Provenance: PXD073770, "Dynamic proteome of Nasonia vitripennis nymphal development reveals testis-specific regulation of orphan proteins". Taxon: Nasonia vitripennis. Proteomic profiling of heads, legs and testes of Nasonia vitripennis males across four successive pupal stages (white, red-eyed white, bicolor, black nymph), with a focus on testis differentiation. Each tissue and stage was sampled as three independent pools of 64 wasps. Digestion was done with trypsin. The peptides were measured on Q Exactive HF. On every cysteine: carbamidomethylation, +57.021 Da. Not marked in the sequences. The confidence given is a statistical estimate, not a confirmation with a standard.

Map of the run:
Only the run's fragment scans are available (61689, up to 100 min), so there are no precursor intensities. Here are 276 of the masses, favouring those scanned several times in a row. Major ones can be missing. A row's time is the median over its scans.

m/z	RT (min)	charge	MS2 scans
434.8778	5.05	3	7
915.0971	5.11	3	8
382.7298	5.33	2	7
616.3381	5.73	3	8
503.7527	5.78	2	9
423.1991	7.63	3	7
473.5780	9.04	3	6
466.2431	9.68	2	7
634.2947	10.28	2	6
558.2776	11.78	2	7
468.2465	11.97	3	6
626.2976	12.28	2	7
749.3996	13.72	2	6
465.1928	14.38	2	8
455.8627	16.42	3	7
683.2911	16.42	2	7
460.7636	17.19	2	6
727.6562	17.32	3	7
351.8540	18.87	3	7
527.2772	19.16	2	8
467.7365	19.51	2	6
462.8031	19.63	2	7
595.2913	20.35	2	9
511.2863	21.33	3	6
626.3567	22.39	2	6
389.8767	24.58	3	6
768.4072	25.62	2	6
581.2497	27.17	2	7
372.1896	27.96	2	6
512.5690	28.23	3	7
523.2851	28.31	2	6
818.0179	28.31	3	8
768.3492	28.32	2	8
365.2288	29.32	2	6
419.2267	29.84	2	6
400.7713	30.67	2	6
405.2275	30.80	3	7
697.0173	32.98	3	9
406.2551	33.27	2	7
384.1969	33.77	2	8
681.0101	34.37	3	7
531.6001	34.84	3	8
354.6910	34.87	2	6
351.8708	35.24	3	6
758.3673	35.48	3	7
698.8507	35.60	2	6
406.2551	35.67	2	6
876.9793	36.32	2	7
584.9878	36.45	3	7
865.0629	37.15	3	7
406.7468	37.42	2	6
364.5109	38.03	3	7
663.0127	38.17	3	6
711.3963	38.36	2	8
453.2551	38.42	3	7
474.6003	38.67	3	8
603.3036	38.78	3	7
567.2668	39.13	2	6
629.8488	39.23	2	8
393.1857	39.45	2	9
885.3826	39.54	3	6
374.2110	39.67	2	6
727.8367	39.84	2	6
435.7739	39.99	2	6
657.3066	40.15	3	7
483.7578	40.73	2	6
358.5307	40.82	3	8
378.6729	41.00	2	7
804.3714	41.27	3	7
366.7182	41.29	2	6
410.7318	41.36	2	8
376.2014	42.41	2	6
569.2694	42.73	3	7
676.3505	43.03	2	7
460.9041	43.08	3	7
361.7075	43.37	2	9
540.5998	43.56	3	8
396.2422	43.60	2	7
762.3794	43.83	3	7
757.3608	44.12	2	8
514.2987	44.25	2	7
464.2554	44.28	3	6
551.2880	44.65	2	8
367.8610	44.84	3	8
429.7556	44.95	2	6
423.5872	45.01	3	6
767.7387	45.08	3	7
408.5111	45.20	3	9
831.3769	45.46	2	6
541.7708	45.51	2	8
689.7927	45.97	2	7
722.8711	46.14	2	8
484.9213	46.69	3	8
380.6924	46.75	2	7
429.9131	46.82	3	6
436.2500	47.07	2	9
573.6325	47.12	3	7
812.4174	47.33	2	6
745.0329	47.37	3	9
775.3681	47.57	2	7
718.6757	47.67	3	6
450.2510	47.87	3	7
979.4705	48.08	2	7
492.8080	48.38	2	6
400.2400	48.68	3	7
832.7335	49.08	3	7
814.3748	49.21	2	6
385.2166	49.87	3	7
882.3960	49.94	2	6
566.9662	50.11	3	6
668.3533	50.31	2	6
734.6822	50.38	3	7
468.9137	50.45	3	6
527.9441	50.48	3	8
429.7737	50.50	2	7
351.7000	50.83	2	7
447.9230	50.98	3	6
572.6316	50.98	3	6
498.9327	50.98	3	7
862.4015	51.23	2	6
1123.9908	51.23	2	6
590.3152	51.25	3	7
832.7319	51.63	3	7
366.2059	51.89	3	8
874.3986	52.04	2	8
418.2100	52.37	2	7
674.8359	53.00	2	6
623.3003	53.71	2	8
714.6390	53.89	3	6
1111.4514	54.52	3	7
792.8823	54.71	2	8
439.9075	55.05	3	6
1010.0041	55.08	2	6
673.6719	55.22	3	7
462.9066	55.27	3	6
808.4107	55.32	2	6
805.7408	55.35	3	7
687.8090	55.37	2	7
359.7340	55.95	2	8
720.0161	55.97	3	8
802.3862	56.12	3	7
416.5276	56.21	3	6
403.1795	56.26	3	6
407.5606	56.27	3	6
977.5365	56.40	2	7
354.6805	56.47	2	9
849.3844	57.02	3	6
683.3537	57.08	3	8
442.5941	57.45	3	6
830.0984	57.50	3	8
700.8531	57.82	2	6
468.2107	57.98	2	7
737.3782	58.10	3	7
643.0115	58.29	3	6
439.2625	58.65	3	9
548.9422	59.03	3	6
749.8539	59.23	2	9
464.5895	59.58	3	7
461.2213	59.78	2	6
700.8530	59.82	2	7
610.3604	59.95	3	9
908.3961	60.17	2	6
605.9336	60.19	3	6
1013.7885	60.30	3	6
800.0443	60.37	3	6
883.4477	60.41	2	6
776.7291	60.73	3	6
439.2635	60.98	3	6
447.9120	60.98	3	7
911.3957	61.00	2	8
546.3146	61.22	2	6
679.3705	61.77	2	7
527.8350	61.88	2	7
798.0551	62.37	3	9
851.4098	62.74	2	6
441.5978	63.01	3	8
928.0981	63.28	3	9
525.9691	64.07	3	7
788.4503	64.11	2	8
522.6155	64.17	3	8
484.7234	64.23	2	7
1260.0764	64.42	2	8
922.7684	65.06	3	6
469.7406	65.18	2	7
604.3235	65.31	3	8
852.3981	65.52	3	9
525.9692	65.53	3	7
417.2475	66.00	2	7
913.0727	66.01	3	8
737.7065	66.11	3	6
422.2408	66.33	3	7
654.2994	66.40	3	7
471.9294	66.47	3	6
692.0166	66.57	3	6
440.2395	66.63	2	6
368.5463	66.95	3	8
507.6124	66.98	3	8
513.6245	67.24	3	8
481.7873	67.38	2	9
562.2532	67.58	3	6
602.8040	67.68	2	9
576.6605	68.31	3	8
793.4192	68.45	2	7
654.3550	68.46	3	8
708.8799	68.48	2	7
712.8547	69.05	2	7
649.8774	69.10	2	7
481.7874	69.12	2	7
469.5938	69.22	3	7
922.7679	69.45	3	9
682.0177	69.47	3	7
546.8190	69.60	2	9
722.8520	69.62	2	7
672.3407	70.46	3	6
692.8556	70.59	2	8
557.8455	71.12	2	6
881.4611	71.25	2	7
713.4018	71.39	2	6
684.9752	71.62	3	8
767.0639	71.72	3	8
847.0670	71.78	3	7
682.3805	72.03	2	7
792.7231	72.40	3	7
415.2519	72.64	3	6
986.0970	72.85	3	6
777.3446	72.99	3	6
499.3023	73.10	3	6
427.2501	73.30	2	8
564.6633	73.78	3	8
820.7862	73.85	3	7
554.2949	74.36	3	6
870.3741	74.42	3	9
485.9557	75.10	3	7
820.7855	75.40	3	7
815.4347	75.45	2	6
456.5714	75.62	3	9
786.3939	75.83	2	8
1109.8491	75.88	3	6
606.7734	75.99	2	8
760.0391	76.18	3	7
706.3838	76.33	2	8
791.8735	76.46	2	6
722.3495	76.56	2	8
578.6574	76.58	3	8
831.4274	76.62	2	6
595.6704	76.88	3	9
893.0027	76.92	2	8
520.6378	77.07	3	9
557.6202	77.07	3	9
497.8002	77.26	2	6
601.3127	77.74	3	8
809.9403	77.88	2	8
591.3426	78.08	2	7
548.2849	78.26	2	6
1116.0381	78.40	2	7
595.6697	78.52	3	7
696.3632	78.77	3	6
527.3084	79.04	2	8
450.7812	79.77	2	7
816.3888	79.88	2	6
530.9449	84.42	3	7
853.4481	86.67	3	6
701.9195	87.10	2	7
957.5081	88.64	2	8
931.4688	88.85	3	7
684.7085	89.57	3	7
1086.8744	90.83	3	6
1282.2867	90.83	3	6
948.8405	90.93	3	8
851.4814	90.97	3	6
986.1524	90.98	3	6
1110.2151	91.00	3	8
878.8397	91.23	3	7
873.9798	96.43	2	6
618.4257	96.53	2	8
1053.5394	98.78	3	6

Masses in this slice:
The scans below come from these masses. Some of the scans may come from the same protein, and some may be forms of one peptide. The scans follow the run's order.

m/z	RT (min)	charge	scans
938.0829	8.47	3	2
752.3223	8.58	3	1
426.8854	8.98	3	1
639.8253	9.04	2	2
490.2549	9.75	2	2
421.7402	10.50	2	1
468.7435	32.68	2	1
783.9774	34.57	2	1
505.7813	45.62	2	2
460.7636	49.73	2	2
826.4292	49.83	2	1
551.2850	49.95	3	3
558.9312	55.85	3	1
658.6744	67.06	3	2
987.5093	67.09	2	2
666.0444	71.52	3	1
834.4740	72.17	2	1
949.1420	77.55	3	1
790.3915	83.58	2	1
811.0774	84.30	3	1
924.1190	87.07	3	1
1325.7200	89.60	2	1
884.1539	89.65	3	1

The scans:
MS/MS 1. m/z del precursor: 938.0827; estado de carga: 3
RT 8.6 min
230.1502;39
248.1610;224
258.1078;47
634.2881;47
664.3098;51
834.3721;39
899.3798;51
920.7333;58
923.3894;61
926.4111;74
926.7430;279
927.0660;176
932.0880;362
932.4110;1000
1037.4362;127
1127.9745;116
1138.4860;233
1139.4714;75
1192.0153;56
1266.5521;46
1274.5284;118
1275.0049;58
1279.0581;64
Marked peaks: 248.1610 = y2 +TK; 664.3098 = y6; 923.3894 = y9 +SGD; 1037.4362 = y10 +N; 1138.4860 = y11 +T; 834.3721 = y16^2; 1127.9745 = y21^2; 1192.0153 = y22^2 +K; 258.1078 = b2 +QE; 230.1502 = y2-H2O; 1274.5284 = b24-NH3^2; 932.0880 = precursor-H2O^3; 932.4110 = precursor-NH3^3
Possible identities:
- QEATKNNTEETGENKTNSGDSEAETK 0.90
Protein: Hypoxia up-regulated protein 1 (A0A7M7H442)

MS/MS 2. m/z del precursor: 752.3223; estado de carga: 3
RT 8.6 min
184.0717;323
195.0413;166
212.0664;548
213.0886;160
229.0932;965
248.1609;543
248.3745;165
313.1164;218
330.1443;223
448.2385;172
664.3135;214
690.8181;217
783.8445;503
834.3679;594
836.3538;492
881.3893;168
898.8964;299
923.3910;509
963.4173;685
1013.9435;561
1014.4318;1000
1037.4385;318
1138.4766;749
Compared with scan 1, the neutral mass is about 557.28 Da lighter. Shared peaks include scan 1's y2, y6, y9, y10, y11 and y16^2.
Marked peaks: 248.1609 = y2 +TK; 448.2385 = y4 +AE; 664.3135 = y6 +SE; 836.3538 = y8 +GD; 923.3910 = y9 +S; 1037.4385 = y10 +N; 1138.4766 = y11 +T; 690.8181 = y13^2 +NK; 783.8445 = y15^2 +GE; 834.3679 = y16^2 +T; 898.8964 = y17^2 +E; 963.4173 = y18^2 +E; 1013.9435 = y19^2 +T; 229.0932 = b2 +NN; 330.1443 = b3 +T; 212.0664 = b2-NH3; 313.1164 = b3-NH3
Possible identities:
- NNTEETGENKTNSGDSEAETK 0.99
Protein: Hypoxia up-regulated protein 1 (A0A7M7H442)

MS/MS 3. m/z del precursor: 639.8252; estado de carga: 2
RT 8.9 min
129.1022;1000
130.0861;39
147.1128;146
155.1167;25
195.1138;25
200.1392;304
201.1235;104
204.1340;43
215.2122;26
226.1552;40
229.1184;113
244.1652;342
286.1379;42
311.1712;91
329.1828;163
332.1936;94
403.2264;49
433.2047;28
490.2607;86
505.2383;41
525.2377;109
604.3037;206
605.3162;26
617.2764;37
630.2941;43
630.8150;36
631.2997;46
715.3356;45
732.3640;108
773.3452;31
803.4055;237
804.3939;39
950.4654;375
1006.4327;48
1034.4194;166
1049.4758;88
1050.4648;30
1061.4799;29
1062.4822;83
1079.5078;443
Marked peaks: 147.1128 = y1 +K; 332.1936 = y3 +GQ; 403.2264 = y4 +A; 490.2607 = y5 +S; 604.3037 = y6 +N; 732.3640 = y7 +Q; 803.4055 = y8 +A; 950.4654 = y9 +F; 1079.5078 = y10 +E; 200.1392 = b2 +AK; 329.1828 = b3 +E; 129.1022 = y1-H2O; 130.0861 = y1-NH3; 715.3356 = y7-NH3; 1062.4822 = y10-NH3; 311.1712 = b3-H2O; 630.8150 = precursor-H2O^2; 631.2997 = precursor-NH3^2
Possible identities:
- AKEFAQNSAGQK 0.99
Protein: Hypoxia up-regulated protein 1 (A0A7M7H442)

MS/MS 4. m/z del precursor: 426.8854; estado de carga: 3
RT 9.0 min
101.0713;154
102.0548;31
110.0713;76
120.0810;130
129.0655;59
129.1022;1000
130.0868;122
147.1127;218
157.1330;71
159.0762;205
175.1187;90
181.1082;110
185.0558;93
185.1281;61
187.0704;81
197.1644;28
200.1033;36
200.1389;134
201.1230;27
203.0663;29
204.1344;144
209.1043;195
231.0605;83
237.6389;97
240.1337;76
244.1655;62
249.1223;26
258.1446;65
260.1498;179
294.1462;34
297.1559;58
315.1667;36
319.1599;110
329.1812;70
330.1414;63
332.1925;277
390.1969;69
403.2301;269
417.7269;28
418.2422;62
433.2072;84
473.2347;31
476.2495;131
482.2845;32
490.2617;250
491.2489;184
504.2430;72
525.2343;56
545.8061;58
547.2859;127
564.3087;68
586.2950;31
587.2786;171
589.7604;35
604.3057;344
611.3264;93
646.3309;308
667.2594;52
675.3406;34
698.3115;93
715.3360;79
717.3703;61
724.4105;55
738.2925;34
The same neutral mass as scan 3, in a different charge state and at about the same time. Shared peaks include that scan's b2, b3, y1, y3, y4, y5 and y6.
Marked peaks: 147.1127 = y1 +K; 332.1925 = y3 +GQ; 403.2301 = y4 +A; 490.2617 = y5 +S; 604.3057 = y6 +N; 200.1389 = b2 +AK; 329.1812 = b3 +E; 476.2495 = b4 +F; 547.2859 = b5 +A; 675.3406 = b6 +Q; 129.1022 = y1-H2O; 130.0868 = y1-NH3; 258.1446 = y2-NH3; 315.1667 = y3-NH3; 473.2347 = y5-NH3; 586.2950 = y6-H2O; 587.2786 = y6-NH3; 294.1462 = y6-NH3^2; 715.3360 = y7-NH3; 330.1414 = int(QNS); 101.0713 = imm Q; 102.0548 = imm E; 120.0810 = imm F
Possible identities:
- AKEFAQNSAGQK 0.99
Protein: Hypoxia up-regulated protein 1 (A0A7M7H442)

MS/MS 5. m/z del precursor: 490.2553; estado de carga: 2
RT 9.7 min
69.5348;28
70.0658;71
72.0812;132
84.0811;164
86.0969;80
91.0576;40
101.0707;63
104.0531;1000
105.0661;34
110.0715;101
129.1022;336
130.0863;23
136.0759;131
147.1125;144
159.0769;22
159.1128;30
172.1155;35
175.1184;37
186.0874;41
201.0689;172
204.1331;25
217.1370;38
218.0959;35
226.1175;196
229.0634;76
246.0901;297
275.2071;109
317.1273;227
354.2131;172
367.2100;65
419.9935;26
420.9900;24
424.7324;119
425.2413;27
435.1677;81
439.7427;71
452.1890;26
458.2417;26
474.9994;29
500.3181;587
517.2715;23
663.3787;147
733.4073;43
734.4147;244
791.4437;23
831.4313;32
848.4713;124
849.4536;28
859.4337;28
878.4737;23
Marked peaks: 147.1125 = y1 +K; 275.2071 = y2 +K; 500.3181 = y4 +PQ; 663.3787 = y5 +Y; 734.4147 = y6 +A; 424.7324 = y7^2 +N; 246.0901 = b2 +MN; 317.1273 = b3 +A; 129.1022 = y1-H2O; 130.0863 = y1-NH3; 831.4313 = y7-NH3; 229.0634 = b2-NH3; 218.0959 = a2; 186.0874 = int(NA); 226.1175 = int(PQ); 354.2131 = int(PQK); 70.0658 = imm P; 84.0811 = imm K-NH3; 101.0707 = imm Q; 104.0531 = imm M; 136.0759 = imm Y
Possible identities:
- MNAYPQKK 0.99
Protein: Hypoxia up-regulated protein 1 (A0A7M7H442)

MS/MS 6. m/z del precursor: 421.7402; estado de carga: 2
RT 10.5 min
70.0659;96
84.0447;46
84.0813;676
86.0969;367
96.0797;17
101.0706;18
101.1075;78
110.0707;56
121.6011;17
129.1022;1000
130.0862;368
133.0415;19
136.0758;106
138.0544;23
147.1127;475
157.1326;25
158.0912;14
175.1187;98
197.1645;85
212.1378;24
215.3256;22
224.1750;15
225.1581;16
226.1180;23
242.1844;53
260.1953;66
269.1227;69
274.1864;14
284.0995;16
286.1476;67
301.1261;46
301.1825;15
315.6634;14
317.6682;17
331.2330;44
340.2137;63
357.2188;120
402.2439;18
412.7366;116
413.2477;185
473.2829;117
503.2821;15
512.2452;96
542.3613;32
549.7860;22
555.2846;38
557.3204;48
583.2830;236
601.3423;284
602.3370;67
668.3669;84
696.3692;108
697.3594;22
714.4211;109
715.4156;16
Marked peaks: 147.1127 = y1 +K; 260.1953 = y2 +L; 331.2330 = y3 +A; 557.3204 = y5 +PE; 357.2188 = y6^2 +R; 286.1476 = b2 +ER; 512.2452 = b4 +PE; 583.2830 = b5 +A; 696.3692 = b6 +L; 129.1022 = y1-H2O; 130.0862 = y1-NH3; 242.1844 = y2-H2O; 269.1227 = b2-NH3; 555.2846 = a5; 668.3669 = a6; 412.7366 = precursor-H2O^2; 70.0659 = imm P; 84.0447 = imm E-H2O; 84.0813 = imm K-NH3; 86.0969 = imm L/I; 101.1075 = imm K
Possible identities:
- ERPEALK 0.99
Protein: Hypoxia up-regulated protein 1 (A0A7M7H442)

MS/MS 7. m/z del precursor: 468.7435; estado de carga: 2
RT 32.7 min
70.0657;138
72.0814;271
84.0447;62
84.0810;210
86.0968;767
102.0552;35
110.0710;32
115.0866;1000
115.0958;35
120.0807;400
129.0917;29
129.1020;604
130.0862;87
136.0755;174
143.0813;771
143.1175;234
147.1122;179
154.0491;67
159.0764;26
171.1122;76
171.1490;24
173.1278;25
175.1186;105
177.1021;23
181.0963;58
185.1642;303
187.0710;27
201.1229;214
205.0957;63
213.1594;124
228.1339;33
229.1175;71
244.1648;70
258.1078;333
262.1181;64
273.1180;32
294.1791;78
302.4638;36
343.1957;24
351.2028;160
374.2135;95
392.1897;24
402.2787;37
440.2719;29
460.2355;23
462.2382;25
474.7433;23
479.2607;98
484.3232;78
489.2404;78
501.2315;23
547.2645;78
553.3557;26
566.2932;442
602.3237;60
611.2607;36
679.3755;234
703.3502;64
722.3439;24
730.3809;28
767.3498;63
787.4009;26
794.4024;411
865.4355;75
Marked peaks: 147.1122 = y1 +K; 294.1791 = y2 +F; 351.2028 = y3 +G; 479.2607 = y4 +Q; 566.2932 = y5 +S; 679.3755 = y6 +L; 794.4024 = y7 +D; 865.4355 = y8 +A; 143.0813 = b2 +AA; 258.1078 = b3 +D; 129.1020 = y1-H2O; 130.0862 = y1-NH3; 462.2382 = y4-NH3; 115.0866 = a2; 159.0764 = int(AD-CO); 173.1278 = int(LS-CO); 187.0710 = int(AD); 201.1229 = int(LS); 229.1175 = int(DL); 273.1180 = int(SQG); 84.0447 = imm Q-NH3; 84.0810 = imm K-NH3; 86.0968 = imm L/I; 120.0807 = imm F
Possible identities:
- AADLSQGFK 0.99
Protein: Hypoxia up-regulated protein 1 (A0A7M7H442)
Apparently also in the isolation window: FGGALDGAAR (2+, m/z 467.74): 175.1186 = y1; 205.0957 = b2; 262.1181 = b3; 374.2135 = y4; 489.2404 = y5; 602.3237 = y6; 730.3809 = y8; 787.4009 = y9

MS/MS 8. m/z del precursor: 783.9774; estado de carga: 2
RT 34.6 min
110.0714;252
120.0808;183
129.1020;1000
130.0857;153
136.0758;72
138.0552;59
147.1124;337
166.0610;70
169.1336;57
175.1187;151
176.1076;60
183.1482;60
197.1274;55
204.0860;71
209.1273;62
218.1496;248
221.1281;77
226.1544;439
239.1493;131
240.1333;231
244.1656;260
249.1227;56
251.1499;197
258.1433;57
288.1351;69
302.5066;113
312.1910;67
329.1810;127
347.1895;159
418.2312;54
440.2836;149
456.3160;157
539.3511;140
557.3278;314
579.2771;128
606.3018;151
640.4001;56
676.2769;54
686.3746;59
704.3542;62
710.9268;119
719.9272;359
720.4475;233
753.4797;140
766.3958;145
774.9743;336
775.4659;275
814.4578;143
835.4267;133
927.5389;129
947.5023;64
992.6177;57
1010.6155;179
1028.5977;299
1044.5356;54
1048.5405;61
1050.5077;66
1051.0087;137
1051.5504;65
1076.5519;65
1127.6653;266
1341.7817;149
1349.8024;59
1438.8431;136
Marked peaks: 147.1124 = y1 +K; 218.1496 = y2 +A; 347.1895 = y3 +E; 557.3278 = y5 +PI; 686.3746 = y6 +E; 814.4578 = y7 +K; 927.5389 = y8 +I; 1028.5977 = y9 +T; 1127.6653 = y10 +V; 1341.7817 = y12 +TI; 1438.8431 = y13 +P; 719.9272 = y13^2; 226.1544 = b2 +KP; 440.2836 = b4 +TI; 539.3511 = b5 +V; 640.4001 = b6 +T; 753.4797 = b7 +I; 1010.6155 = b9 +KE; 1349.8024 = b12 +PIE; 710.9268 = b13^2 +A; 129.1020 = y1-H2O; 130.0857 = y1-NH3; 329.1810 = y3-H2O; 209.1273 = b2-NH3; 992.6177 = b9-H2O; 774.9743 = precursor-H2O^2; 775.4659 = precursor-NH3^2; 240.1333 = int(KE-H2O); 258.1433 = int(KE); 312.1910 = int(PTI)
Possible identities:
- KPTIVTIKEPIEAK 0.99
Protein: Hypoxia up-regulated protein 1 (A0A7M7H442)

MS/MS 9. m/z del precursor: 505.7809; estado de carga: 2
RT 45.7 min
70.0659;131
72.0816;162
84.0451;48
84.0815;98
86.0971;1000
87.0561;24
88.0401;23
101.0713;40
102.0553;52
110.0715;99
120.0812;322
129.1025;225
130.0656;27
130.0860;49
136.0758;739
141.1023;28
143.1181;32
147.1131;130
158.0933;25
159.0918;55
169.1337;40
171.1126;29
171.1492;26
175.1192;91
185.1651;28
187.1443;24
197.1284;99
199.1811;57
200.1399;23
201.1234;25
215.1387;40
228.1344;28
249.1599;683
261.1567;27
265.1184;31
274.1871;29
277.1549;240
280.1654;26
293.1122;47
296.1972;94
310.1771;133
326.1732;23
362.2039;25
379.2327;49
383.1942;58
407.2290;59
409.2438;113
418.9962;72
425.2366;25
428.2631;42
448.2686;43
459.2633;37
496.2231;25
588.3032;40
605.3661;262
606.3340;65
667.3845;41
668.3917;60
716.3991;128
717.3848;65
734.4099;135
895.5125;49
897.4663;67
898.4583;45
Marked peaks: 147.1131 = y1 +K; 310.1771 = y2 +Y; 409.2438 = y3 +V; 605.3661 = y5 +PV; 734.4099 = y6 +E; 897.4663 = y7 +Y; 277.1549 = b2 +LY; 129.1025 = y1-H2O; 130.0860 = y1-NH3; 716.3991 = y6-H2O; 717.3848 = y6-NH3; 249.1599 = a2; 169.1337 = int(PV-CO); 197.1284 = int(PV); 265.1184 = int(YE-CO); 293.1122 = int(YE); 296.1972 = int(PVV); 326.1732 = int(EPV); 425.2366 = int(EPVV); 459.2633 = int(PVVY); 70.0659 = imm P; 72.0816 = imm V; 84.0451 = imm E-H2O; 84.0815 = imm K-NH3; 86.0971 = imm L/I; 102.0553 = imm E; 136.0758 = imm Y
Possible identities:
- LYEPVVYK 0.99
Protein: Hypoxia up-regulated protein 1 (A0A7M7H442)

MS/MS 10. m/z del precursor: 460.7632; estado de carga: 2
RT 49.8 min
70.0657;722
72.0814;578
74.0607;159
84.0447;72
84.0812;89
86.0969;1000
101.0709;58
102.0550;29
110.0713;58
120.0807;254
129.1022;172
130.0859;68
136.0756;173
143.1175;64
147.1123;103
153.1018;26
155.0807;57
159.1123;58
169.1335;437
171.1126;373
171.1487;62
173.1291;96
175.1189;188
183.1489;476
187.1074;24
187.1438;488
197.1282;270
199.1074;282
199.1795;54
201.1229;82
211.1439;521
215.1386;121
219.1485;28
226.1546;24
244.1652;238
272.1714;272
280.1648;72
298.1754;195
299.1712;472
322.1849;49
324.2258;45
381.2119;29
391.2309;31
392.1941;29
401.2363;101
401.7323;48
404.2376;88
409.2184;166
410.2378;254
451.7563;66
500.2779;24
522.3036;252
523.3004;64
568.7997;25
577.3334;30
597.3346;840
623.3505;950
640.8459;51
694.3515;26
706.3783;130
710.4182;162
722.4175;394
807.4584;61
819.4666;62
Marked peaks: 175.1189 = y1 +R; 322.1849 = y2 +F; 409.2184 = y3 +S; 522.3036 = y4 +I; 623.3505 = y5 +T; 722.4175 = y6 +V; 819.4666 = y7 +P; 410.2378 = y7^2; 199.1074 = b2 +TP; 298.1754 = b3 +V; 392.1941 = y3-NH3; 401.2363 = y7-H2O^2; 280.1648 = b3-H2O; 381.2119 = b4-H2O; 74.0607 = a1; 171.1126 = a2; 451.7563 = precursor-H2O^2; 169.1335 = int(PV-CO); 173.1291 = int(VT-CO); 187.1438 = int(TI-CO); 197.1282 = int(PV); 201.1229 = int(VT); 215.1386 = int(TI); 70.0657 = imm P; 72.0814 = imm V; 86.0969 = imm L/I; 120.0807 = imm F
Possible identities:
- TPVTISFR 0.99
Protein: Hypoxia up-regulated protein 1 (A0A7M7H442)

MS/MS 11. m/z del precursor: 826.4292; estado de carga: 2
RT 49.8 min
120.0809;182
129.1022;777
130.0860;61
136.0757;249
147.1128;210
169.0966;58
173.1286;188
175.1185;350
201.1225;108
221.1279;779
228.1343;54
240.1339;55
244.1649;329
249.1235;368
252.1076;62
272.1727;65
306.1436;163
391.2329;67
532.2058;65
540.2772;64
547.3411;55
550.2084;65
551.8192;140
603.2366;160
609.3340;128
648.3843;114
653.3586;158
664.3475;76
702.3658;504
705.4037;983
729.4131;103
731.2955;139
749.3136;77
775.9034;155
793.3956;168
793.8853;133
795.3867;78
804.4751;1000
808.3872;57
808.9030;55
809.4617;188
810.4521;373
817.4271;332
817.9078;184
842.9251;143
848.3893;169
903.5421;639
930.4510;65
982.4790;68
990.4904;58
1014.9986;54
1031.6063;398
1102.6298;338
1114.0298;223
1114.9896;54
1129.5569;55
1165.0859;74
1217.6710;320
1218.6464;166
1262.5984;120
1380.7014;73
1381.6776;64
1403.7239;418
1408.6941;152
Marked peaks: 147.1128 = y1 +K; 244.1649 = y2 +P; 391.2329 = y3 +F; 547.3411 = y4 +R; 648.3843 = y5 +T; 705.4037 = y6 +G; 804.4751 = y7 +V; 903.5421 = y8 +V; 1031.6063 = y9 +Q; 1102.6298 = y10 +A; 551.8192 = y10^2; 1217.6710 = y11 +D; 609.3340 = y11^2; 1403.7239 = y13 +GE; 702.3658 = y13^2; 775.9034 = y14^2 +F; 249.1235 = b2 +TF; 306.1436 = b3 +G; 550.2084 = b5 +ED; 749.3136 = b7 +AQ; 848.3893 = b8 +V; 1408.6941 = b13; 129.1022 = y1-H2O; 130.0860 = y1-NH3; 532.2058 = b5-H2O; 603.2366 = b6-H2O; 731.2955 = b7-H2O; 221.1279 = a2; 817.4271 = precursor-H2O^2; 817.9078 = precursor-NH3^2; 228.1343 = int(QV); 120.0809 = imm F
Possible identities:
- TFGEDAQVVGTRFPK 0.99
Protein: Hypoxia up-regulated protein 1 (A0A7M7H442)

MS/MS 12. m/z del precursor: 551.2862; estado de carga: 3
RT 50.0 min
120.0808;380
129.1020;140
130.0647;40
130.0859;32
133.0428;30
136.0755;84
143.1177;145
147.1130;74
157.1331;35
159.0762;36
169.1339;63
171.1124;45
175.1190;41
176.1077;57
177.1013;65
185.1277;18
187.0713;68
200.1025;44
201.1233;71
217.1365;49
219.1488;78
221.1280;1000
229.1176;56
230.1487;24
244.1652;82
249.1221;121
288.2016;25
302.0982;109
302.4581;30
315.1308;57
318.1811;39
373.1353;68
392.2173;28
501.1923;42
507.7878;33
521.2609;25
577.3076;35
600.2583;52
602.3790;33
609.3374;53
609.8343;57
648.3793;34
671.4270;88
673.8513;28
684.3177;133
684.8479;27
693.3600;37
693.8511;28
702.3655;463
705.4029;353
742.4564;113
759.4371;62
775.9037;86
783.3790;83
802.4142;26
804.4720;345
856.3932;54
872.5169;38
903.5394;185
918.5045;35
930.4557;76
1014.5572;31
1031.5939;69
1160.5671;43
Same neutral mass as scan 11, in a different charge state and at about the same time. Shared peaks include scan 11's y5, y6, y7, y8, y9, y11^2, y13^2 and y14^2.
Marked peaks: 147.1130 = y1 +K; 244.1652 = y2 +P; 648.3793 = y5 +TRF; 705.4029 = y6 +G; 804.4720 = y7 +V; 903.5394 = y8 +V; 1031.5939 = y9 +Q; 609.3374 = y11^2 +DA; 673.8513 = y12^2 +E; 702.3655 = y13^2 +G; 775.9037 = y14^2 +F; 249.1221 = b2 +TF; 129.1020 = y1-H2O; 130.0859 = y1-NH3; 1014.5572 = y9-NH3; 507.7878 = y9-NH3^2; 693.3600 = y13-H2O^2; 693.8511 = y13-NH3^2; 221.1280 = a2; 159.0762 = int(GT); 187.0713 = int(GE); 200.1025 = int(AQ); 302.0982 = int(GED); 315.1308 = int(DAQ); 373.1353 = int(GEDA); 120.0808 = imm F; 609.8343 = y11^2 isotope
Possible identities:
- TFGEDAQVVGTRFPK 0.99
Protein: Hypoxia up-regulated protein 1 (A0A7M7H442)

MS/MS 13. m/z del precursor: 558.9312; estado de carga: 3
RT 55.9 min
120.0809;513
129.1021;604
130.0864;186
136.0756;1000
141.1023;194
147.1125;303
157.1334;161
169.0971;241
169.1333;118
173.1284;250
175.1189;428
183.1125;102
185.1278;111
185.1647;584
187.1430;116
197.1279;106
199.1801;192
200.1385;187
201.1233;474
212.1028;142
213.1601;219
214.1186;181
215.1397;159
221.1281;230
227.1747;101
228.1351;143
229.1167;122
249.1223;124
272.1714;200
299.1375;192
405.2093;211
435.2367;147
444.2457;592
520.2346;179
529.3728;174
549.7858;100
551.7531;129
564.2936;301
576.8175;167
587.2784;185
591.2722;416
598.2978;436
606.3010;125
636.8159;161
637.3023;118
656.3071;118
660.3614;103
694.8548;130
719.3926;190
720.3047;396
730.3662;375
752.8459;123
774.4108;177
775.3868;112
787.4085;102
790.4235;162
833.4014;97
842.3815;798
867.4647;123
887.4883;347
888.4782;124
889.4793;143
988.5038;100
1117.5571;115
Marked peaks: 175.1189 = y1 +R; 405.2093 = y3 +TE; 520.2346 = y4 +D; 591.2722 = y5 +A; 833.4014 = y7 +IE; 564.2936 = b4; 842.3815 = b6 +YD; 120.0809 = imm F; 136.0756 = imm Y
Possible identities:
- RFPYYDIEADTER 0.99
Protein: Hypoxia up-regulated protein 1 (A0A7M7H442)

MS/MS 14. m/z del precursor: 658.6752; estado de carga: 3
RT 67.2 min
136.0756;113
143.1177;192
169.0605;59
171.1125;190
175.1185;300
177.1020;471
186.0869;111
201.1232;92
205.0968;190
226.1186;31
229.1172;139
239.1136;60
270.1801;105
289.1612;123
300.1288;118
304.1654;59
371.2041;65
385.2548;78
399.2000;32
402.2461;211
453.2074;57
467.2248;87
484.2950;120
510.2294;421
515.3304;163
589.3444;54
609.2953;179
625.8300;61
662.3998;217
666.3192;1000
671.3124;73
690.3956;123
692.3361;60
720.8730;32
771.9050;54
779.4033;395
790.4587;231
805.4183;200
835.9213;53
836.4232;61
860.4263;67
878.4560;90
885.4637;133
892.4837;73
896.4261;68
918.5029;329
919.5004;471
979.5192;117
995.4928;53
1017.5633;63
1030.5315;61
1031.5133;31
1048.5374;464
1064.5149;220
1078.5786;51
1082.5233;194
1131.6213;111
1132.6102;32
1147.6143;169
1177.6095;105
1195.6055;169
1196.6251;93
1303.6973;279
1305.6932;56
Marked peaks: 175.1185 = y1 +R; 453.2074 = y3 +YD; 510.2294 = y4 +G; 609.2953 = y5 +V; 666.3192 = y6 +G; 779.4033 = y7 +L; 892.4837 = y8 +I; 979.5192 = y9 +S; 1078.5786 = y10 +V; 1303.6973 = y12 +PQ; 835.9213 = y15^2 +ETH; 885.4637 = y16^2 +V; 205.0968 = b2 +GF; 304.1654 = b3 +V; 671.3124 = b6 +ETH; 896.4261 = b8 +PQ; 995.4928 = b9 +V; 1082.5233 = b10 +S; 1195.6055 = b11 +I; 1064.5149 = b10-H2O; 177.1020 = a2; 143.1177 = int(LG-CO); 171.1125 = int(LG); 201.1232 = int(SI); 226.1186 = int(PQ); 229.1172 = int(VE); 239.1136 = int(TH); 270.1801 = int(LGV); 467.2248 = int(VETH); 136.0756 = imm Y; 836.4232 = y15^2 isotope
Possible identities:
- GFVETHPQVSILGVGYDR 0.99
Protein: Hypoxia up-regulated protein 1 (A0A7M7H442)

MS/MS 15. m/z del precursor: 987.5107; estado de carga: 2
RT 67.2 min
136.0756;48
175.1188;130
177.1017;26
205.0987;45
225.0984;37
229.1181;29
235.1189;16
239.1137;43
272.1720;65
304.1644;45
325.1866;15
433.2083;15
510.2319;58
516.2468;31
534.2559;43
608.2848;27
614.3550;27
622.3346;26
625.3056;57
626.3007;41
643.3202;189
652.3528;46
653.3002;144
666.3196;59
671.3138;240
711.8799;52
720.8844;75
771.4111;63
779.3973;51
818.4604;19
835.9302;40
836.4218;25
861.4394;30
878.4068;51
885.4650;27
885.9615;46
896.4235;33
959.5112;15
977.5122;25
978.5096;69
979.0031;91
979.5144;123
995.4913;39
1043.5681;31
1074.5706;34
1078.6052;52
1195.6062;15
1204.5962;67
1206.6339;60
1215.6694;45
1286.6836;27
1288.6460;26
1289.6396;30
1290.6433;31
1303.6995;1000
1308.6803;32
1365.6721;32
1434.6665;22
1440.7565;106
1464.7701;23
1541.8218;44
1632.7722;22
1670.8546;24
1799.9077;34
The same neutral mass as scan 14, in a different charge state and at about the same time. The peaks in common include that scan's y1, y4, y6, y7, y9, y12, y15^2 and y16^2.
Marked peaks: 175.1188 = y1 +R; 510.2319 = y4 +GYD; 666.3196 = y6 +GV; 779.3973 = y7 +L; 979.5144 = y9 +SI; 1078.6052 = y10 +V; 1206.6339 = y11 +Q; 1303.6995 = y12 +P; 652.3528 = y12^2; 1440.7565 = y13 +H; 720.8844 = y13^2; 1541.8218 = y14 +T; 771.4111 = y14^2; 1670.8546 = y15 +E; 835.9302 = y15^2; 885.4650 = y16^2 +V; 205.0987 = b2 +GF; 304.1644 = b3 +V; 433.2083 = b4 +E; 534.2559 = b5 +T; 671.3138 = b6 +H; 896.4235 = b8 +PQ; 995.4913 = b9 +V; 1195.6062 = b11 +SI; 1308.6803 = b12 +L; 1464.7701 = b14 +GV; 1799.9077 = b17 +GYD; 1286.6836 = y12-NH3; 711.8799 = y13-H2O^2; 516.2468 = b5-H2O; 653.3002 = b6-H2O; 878.4068 = b8-H2O; 177.1017 = a2; 643.3202 = a6; 978.5096 = precursor-H2O^2; 979.0031 = precursor-NH3^2; 229.1181 = int(VE); 235.1189 = int(HP); 239.1137 = int(TH); 325.1866 = int(PQV); 136.0756 = imm Y; 885.9615 = y16^2 isotope
Possible identities:
- GFVETHPQVSILGVGYDR 0.99
Protein: Hypoxia up-regulated protein 1 (A0A7M7H442)

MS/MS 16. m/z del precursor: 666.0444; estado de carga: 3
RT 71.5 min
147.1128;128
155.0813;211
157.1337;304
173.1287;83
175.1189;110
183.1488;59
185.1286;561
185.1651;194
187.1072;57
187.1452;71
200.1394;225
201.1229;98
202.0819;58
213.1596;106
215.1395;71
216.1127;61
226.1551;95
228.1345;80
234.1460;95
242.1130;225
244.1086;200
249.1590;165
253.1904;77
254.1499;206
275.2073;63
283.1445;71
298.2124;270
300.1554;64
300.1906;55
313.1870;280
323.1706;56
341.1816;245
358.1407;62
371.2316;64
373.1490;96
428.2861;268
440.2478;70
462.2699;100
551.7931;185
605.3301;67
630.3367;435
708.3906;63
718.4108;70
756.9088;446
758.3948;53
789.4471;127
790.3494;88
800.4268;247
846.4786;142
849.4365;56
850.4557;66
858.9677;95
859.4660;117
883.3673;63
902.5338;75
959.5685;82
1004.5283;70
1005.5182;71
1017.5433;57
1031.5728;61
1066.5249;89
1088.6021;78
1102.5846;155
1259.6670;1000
Marked peaks: 147.1128 = y1 +K; 234.1460 = y2 +S; 605.3301 = y5 +NKE; 718.4108 = y6 +L; 789.4471 = y7 +A; 902.5338 = y8 +I; 1031.5728 = y9 +E; 1259.6670 = y11 +PM; 630.3367 = y11^2; 756.9088 = y14^2 +PGV; 800.4268 = y15^2 +S; 185.1286 = b2 +IA; 298.2124 = b3 +I; 157.1337 = a2; 155.0813 = int(PG); 185.1651 = int(IV-CO); 187.1072 = int(VS); 200.1394 = int(LN-CO); 213.1596 = int(IV); 228.1345 = int(LN); 242.1130 = int(SPG); 254.1499 = int(PGV); 300.1906 = int(IVS); 341.1816 = int(VSPG); 358.1407 = int(PME); 371.2316 = int(AIVS)
Possible identities:
- IAIVSPGVPMEIALNKESK 0.99
Protein: Hypoxia up-regulated protein 1 (A0A7M7H442)

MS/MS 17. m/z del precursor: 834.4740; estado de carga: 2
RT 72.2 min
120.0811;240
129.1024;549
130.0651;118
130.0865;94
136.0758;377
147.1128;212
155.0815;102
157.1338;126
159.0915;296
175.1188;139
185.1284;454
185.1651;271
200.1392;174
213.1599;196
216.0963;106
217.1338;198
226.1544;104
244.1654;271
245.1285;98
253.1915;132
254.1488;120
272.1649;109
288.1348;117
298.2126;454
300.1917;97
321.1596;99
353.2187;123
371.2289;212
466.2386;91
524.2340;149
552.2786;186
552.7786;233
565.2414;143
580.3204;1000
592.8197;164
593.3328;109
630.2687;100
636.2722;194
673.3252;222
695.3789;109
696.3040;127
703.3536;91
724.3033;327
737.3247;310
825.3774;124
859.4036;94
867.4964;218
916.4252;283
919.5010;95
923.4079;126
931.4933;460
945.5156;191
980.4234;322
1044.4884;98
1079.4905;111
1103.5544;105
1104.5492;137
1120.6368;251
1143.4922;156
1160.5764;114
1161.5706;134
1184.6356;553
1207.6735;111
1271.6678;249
Compared with scan 16, the neutral mass is about 328.18 Da lighter. Shared peaks include that scan's b2, b3 and y1. Shifted by that mass, divided by the ion's charge: scan 16's y11 to 931.4933 (y8 here), y14^2 to 592.8197 (y11^2 here).
Marked peaks: 147.1128 = y1 +K; 931.4933 = y8; 1184.6356 = y11 +PGV; 592.8197 = y11^2; 1271.6678 = y12 +S; 185.1284 = b2 +IA; 298.2126 = b3 +I; 129.1024 = y1-H2O; 130.0865 = y1-NH3; 867.4964 = y8-CH4SO; 1120.6368 = y11-CH4SO; 1207.6735 = y12-CH4SO; 157.1338 = a2; 254.1488 = int(PGV); 300.1917 = int(IVS); 371.2289 = int(AIVS)
Possible identities:
- IAIVSPGVPM[Oxidation]EIALNK 0.90
Protein: Hypoxia up-regulated protein 1 (A0A7M7H442)
Apparently also in the isolation window: LVDSPCCIVTSQYGWTANM[Oxidation]ER (3+, m/z 835.04): 175.1188 = y1; 213.1599 = b2; 565.2414 = y4; 737.3247 = y6; 923.4079 = y7; 980.4234 = y8; 1044.4884 = b9; 1143.4922 = y9

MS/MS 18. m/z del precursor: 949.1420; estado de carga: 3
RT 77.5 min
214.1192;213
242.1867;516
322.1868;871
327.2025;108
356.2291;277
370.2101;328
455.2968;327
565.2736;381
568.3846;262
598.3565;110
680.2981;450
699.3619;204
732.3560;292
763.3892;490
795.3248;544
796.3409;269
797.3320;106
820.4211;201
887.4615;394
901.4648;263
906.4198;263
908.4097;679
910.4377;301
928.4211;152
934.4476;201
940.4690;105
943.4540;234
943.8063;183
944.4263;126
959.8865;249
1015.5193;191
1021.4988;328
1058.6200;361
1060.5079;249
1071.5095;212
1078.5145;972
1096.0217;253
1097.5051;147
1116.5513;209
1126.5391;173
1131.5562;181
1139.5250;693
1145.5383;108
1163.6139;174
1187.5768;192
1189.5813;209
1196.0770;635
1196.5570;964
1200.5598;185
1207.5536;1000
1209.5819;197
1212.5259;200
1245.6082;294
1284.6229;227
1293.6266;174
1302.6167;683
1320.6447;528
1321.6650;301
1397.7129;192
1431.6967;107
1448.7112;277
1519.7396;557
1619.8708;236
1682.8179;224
Marked peaks: 322.1868 = y2 +FR; 565.2736 = y4 +QD; 680.2981 = y5 +D; 795.3248 = y6 +D; 908.4097 = y7 +L; 1021.4988 = y8 +L; 1078.5145 = y9 +G; 1207.5536 = y10 +E; 1320.6447 = y11 +I; 1448.7112 = y12 +Q; 1519.7396 = y13 +A; 1682.8179 = y14 +Y; 910.4377 = y15^2 +H; 1060.5079 = y18^2 +NAD; 1096.0217 = y19^2 +A; 1139.5250 = y20^2 +S; 1196.0770 = y21^2 +L; 1245.6082 = y22^2 +V; 1302.6167 = y23^2 +N; 242.1867 = b2 +LK; 356.2291 = b3 +N; 455.2968 = b4 +V; 568.3846 = b5 +L; 1163.6139 = b11; 1397.7129 = b13 +YA; 699.3619 = b13^2; 763.3892 = b14^2 +Q; 1431.6967 = y12-NH3; 1293.6266 = y23-H2O^2; 943.4540 = precursor-NH3^3; 214.1192 = int(NV); 327.2025 = int(NVL)
Possible identities:
- LKNVLSANADHYAQIEGLLDDQDFR 0.99
Protein: Hypoxia up-regulated protein 1 (A0A7M7H442)

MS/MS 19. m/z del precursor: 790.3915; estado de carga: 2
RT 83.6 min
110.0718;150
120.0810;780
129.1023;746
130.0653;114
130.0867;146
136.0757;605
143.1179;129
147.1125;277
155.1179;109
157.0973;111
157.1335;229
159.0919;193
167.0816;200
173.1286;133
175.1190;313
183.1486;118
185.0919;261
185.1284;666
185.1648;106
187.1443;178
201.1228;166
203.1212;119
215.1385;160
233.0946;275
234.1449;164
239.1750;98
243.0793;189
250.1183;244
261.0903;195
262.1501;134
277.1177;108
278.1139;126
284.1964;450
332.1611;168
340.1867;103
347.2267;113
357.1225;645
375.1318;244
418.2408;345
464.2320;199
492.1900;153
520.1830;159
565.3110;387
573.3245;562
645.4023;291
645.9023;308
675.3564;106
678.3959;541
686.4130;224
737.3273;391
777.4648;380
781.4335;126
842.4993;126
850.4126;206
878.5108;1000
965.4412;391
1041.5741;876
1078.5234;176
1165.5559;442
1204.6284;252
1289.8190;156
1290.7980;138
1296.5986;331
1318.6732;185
Marked peaks: 147.1125 = y1 +K; 464.2320 = y3 +WM; 737.3273 = y6 +GSE; 850.4126 = y7 +I; 965.4412 = y8 +D; 1078.5234 = y9 +I; 1165.5559 = y10 +S; 1296.5986 = y11 +M; 185.1284 = b2 +LA; 284.1964 = b3 +V; 129.1023 = y1-H2O; 130.0867 = y1-NH3; 157.1335 = a2; 332.1611 = int(MSI); 159.0919 = imm W
Possible identities:
- LAVMSIDIGSEWMK 0.99
Protein: Hypoxia up-regulated protein 1 (A0A7M7H442)
Apparently also in the isolation window: EMNYYTVLFGVSR (2+, m/z 789.88): 175.1190 = y1; 261.0903 = b2; 262.1501 = y2; 375.1318 = b3; 418.2408 = y4; 565.3110 = y5; 678.3959 = y6; 777.4648 = y7; 878.5108 = y8; 1041.5741 = y9; 1204.6284 = y10; 1318.6732 = y11

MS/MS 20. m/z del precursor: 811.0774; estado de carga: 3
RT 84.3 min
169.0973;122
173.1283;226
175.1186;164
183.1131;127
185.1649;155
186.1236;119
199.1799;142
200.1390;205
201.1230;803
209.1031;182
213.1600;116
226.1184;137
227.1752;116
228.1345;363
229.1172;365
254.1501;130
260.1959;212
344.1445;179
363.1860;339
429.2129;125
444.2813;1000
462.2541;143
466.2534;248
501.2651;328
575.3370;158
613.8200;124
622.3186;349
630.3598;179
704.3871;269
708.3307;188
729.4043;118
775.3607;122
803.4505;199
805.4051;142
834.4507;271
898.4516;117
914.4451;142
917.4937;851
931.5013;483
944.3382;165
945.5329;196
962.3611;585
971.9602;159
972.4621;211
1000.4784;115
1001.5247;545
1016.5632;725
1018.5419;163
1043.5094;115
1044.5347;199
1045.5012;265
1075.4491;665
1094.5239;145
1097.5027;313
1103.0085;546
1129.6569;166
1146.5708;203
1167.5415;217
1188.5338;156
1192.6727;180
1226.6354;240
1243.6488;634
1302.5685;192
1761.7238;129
Marked peaks: 363.1860 = y3 +SEK; 462.2541 = y4 +V; 575.3370 = y5 +L; 704.3871 = y6 +E; 803.4505 = y7 +V; 917.4937 = y8 +N; 1016.5632 = y9 +V; 1129.6569 = y10 +L; 209.1031 = b2 +AH; 962.3611 = b9; 1075.4491 = b10 +I; 1188.5338 = b11 +L; 1302.5685 = b12 +N; 708.3307 = b13^2 +L; 805.4051 = precursor-NH3^3
Possible identities:
- AHFSMDESGILNLVNVELVSEK 0.99
Protein: Hypoxia up-regulated protein 1 (A0A7M7H442)

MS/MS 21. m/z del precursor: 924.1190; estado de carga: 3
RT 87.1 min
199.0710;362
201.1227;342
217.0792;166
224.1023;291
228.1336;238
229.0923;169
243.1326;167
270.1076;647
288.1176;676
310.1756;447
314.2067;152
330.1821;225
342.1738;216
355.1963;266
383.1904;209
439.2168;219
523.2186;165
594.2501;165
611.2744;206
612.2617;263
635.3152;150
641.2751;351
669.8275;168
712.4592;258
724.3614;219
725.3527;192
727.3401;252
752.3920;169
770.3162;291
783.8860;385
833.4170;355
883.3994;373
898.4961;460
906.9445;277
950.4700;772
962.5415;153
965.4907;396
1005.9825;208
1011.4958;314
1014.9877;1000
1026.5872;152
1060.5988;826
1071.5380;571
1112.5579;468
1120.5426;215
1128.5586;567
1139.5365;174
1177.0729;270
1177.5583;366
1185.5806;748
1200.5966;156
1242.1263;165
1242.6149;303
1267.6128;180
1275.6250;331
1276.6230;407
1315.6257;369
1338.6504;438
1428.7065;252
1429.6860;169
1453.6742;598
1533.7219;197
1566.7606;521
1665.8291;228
Marked peaks: 310.1756 = y2 +YK; 439.2168 = y3 +E; 641.2751 = y5 +SD; 770.3162 = y6 +E; 883.3994 = y7 +L; 1011.4958 = y8 +K; 1267.6128 = y10 +QQ; 1338.6504 = y11 +A; 669.8275 = y11^2; 1453.6742 = y12 +D; 727.3401 = y12^2; 1566.7606 = y13 +I; 783.8860 = y13^2; 1665.8291 = y14 +V; 833.4170 = y14^2; 906.9445 = y15^2 +F; 950.4700 = y16^2 +S; 1014.9877 = y17^2 +E; 1071.5380 = y18^2 +L; 1128.5586 = y19^2 +N; 1185.5806 = y20^2 +N; 1242.1263 = y21^2 +L; 217.0792 = b2 +ES; 288.1176 = b3 +A; 1005.9825 = y17-H2O^2; 199.0710 = b2-H2O; 270.1076 = b3-H2O; 383.1904 = b4-H2O; 611.2744 = b6-H2O; 612.2617 = b6-NH3; 724.3614 = b7-H2O; 228.1336 = int(LN); 229.0923 = int(NN); 243.1326 = int(LE); 342.1738 = int(LNN)
Possible identities:
- ESALNNLESFVIDAQQKLESDEYK 0.99
Protein: Hypoxia up-regulated protein 1 (A0A7M7H442)
Apparently also in the isolation window: SLIEQYFGGVFDTELK (2+, m/z 923.47): 201.1227 = b2; 314.2067 = b3; 965.4907 = y9; 1112.5579 = y10; 1275.6250 = y11

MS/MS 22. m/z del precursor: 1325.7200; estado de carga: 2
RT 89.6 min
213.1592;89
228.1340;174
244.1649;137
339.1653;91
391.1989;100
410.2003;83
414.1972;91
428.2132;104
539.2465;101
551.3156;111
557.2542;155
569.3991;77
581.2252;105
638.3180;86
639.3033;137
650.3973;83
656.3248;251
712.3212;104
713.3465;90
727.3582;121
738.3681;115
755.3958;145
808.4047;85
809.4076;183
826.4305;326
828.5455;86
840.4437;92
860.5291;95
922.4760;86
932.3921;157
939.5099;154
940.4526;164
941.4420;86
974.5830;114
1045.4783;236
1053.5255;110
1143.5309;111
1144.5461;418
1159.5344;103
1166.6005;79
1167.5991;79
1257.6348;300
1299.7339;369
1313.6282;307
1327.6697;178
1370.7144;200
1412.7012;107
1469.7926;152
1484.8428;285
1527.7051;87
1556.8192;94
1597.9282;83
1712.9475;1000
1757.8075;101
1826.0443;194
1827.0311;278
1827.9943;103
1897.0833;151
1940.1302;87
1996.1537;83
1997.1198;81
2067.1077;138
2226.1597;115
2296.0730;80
Marked peaks: 551.3156 = y4; 650.3973 = y5 +V; 860.5291 = y7 +PI; 974.5830 = y8 +N; 1299.7339 = y11 +PID; 1484.8428 = y13 +GK; 1597.9282 = y14 +I; 1826.0443 = y16 +DL; 712.3212 = b6; 940.4526 = b8 +LD; 1053.5255 = b9 +L; 1166.6005 = b10 +I; 581.2252 = b5-H2O; 1167.5991 = b10 isotope
Possible identities:
- NSFSYILDLIGKPIDNPIVQLYK 0.90
Protein: Hypoxia up-regulated protein 1 (A0A7M7H442)
Apparently also in the isolation window: ELNAEVVALPYENEDLALVIIVPK (2+, m/z 1326.23): 244.1649 = y2; 428.2132 = b4; 557.2542 = b5; 569.3991 = y5; 656.3248 = b6; 755.3958 = b7; 826.4305 = b8; 939.5099 = b9; 1712.9475 = y15

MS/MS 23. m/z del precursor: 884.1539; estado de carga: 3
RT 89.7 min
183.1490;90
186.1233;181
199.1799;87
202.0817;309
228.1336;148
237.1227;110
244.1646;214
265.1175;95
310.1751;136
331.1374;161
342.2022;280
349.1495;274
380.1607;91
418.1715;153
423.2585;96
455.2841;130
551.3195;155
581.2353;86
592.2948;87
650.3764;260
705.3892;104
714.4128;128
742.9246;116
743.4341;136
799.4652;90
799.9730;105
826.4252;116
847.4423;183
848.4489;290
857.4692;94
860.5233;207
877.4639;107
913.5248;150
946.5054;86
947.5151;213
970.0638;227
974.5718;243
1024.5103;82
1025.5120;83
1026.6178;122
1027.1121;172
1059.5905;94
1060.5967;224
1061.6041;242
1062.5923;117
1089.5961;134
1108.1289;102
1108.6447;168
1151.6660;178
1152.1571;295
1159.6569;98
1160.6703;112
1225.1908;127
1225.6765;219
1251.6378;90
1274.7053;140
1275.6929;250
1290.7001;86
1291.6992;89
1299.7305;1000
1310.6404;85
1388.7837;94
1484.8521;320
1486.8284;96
The same neutral mass as scan 22, at another charge and at about the same time. The peaks in common include scan 22's y4, y7, y8, y11 and y13.
Marked peaks: 310.1751 = y2 +YK; 423.2585 = y3 +L; 551.3195 = y4 +Q; 650.3764 = y5 +V; 860.5233 = y7 +PI; 974.5718 = y8 +N; 1089.5961 = y9 +D; 1299.7305 = y11 +PI; 714.4128 = y12^2 +K; 1484.8521 = y13 +G; 742.9246 = y13^2; 799.4652 = y14^2 +I; 913.5248 = y16^2 +DL; 970.0638 = y17^2 +L; 1026.6178 = y18^2 +I; 1108.1289 = y19^2 +Y; 1151.6660 = y20^2 +S; 1225.1908 = y21^2 +F; 202.0817 = b2 +NS; 349.1495 = b3 +F; 331.1374 = b3-H2O; 418.1715 = b4-H2O; 581.2353 = b5-H2O; 186.1233 = int(GK); 228.1336 = int(VQ); 342.2022 = int(ILD); 455.2841 = int(ILDL); 799.9730 = y14^2 isotope; 1027.1121 = y18^2 isotope
Possible identities:
- NSFSYILDLIGKPIDNPIVQLYK 0.99
Protein: Hypoxia up-regulated protein 1 (A0A7M7H442)

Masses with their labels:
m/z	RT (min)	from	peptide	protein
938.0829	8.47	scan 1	QEATKNNTEETGENKTNSGDSEAETK	Hypoxia up-regulated protein 1 (A0A7M7H442)
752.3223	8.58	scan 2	NNTEETGENKTNSGDSEAETK	Hypoxia up-regulated protein 1 (A0A7M7H442)
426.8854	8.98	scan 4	AKEFAQNSAGQK	Hypoxia up-regulated protein 1 (A0A7M7H442)
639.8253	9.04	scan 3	AKEFAQNSAGQK	Hypoxia up-regulated protein 1 (A0A7M7H442)
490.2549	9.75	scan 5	MNAYPQKK	Hypoxia up-regulated protein 1 (A0A7M7H442)
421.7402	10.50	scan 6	ERPEALK	Hypoxia up-regulated protein 1 (A0A7M7H442)
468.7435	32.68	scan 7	AADLSQGFK	Hypoxia up-regulated protein 1 (A0A7M7H442)
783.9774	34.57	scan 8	KPTIVTIKEPIEAK	Hypoxia up-regulated protein 1 (A0A7M7H442)
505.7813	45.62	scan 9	LYEPVVYK	Hypoxia up-regulated protein 1 (A0A7M7H442)
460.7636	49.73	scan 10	TPVTISFR	Hypoxia up-regulated protein 1 (A0A7M7H442)
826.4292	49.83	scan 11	TFGEDAQVVGTRFPK	Hypoxia up-regulated protein 1 (A0A7M7H442)
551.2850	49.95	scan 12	TFGEDAQVVGTRFPK	Hypoxia up-regulated protein 1 (A0A7M7H442)
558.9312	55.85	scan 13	RFPYYDIEADTER	Hypoxia up-regulated protein 1 (A0A7M7H442)
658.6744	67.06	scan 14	GFVETHPQVSILGVGYDR	Hypoxia up-regulated protein 1 (A0A7M7H442)
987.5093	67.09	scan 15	GFVETHPQVSILGVGYDR	Hypoxia up-regulated protein 1 (A0A7M7H442)
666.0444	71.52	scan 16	IAIVSPGVPMEIALNKESK	Hypoxia up-regulated protein 1 (A0A7M7H442)
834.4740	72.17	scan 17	IAIVSPGVPM[Oxidation]EIALNK	Hypoxia up-regulated protein 1 (A0A7M7H442)
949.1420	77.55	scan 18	LKNVLSANADHYAQIEGLLDDQDFR	Hypoxia up-regulated protein 1 (A0A7M7H442)
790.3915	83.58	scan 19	LAVMSIDIGSEWMK	Hypoxia up-regulated protein 1 (A0A7M7H442)
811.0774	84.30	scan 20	AHFSMDESGILNLVNVELVSEK	Hypoxia up-regulated protein 1 (A0A7M7H442)
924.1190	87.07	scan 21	ESALNNLESFVIDAQQKLESDEYK	Hypoxia up-regulated protein 1 (A0A7M7H442)
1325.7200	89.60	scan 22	NSFSYILDLIGKPIDNPIVQLYK	Hypoxia up-regulated protein 1 (A0A7M7H442)
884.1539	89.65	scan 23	NSFSYILDLIGKPIDNPIVQLYK	Hypoxia up-regulated protein 1 (A0A7M7H442)

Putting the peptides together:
- Scans 1, 2, 3, 4, 5, 6, 7, 8, 9, 10, 11, 12, 13, 14, 15, 16, 17, 18, 19, 20, 21, 22 and 23: 19 peptides of Hypoxia up-regulated protein 1 (A0A7M7H442). These scans cover residues 27-59, 62-69, 74-111, 113-125, 151-162, 248-265, 311-335, 417-425, 462-469, 532-553, 640-653, 688-711, 768-774, 831-838 and 867-892 of its 938 residues.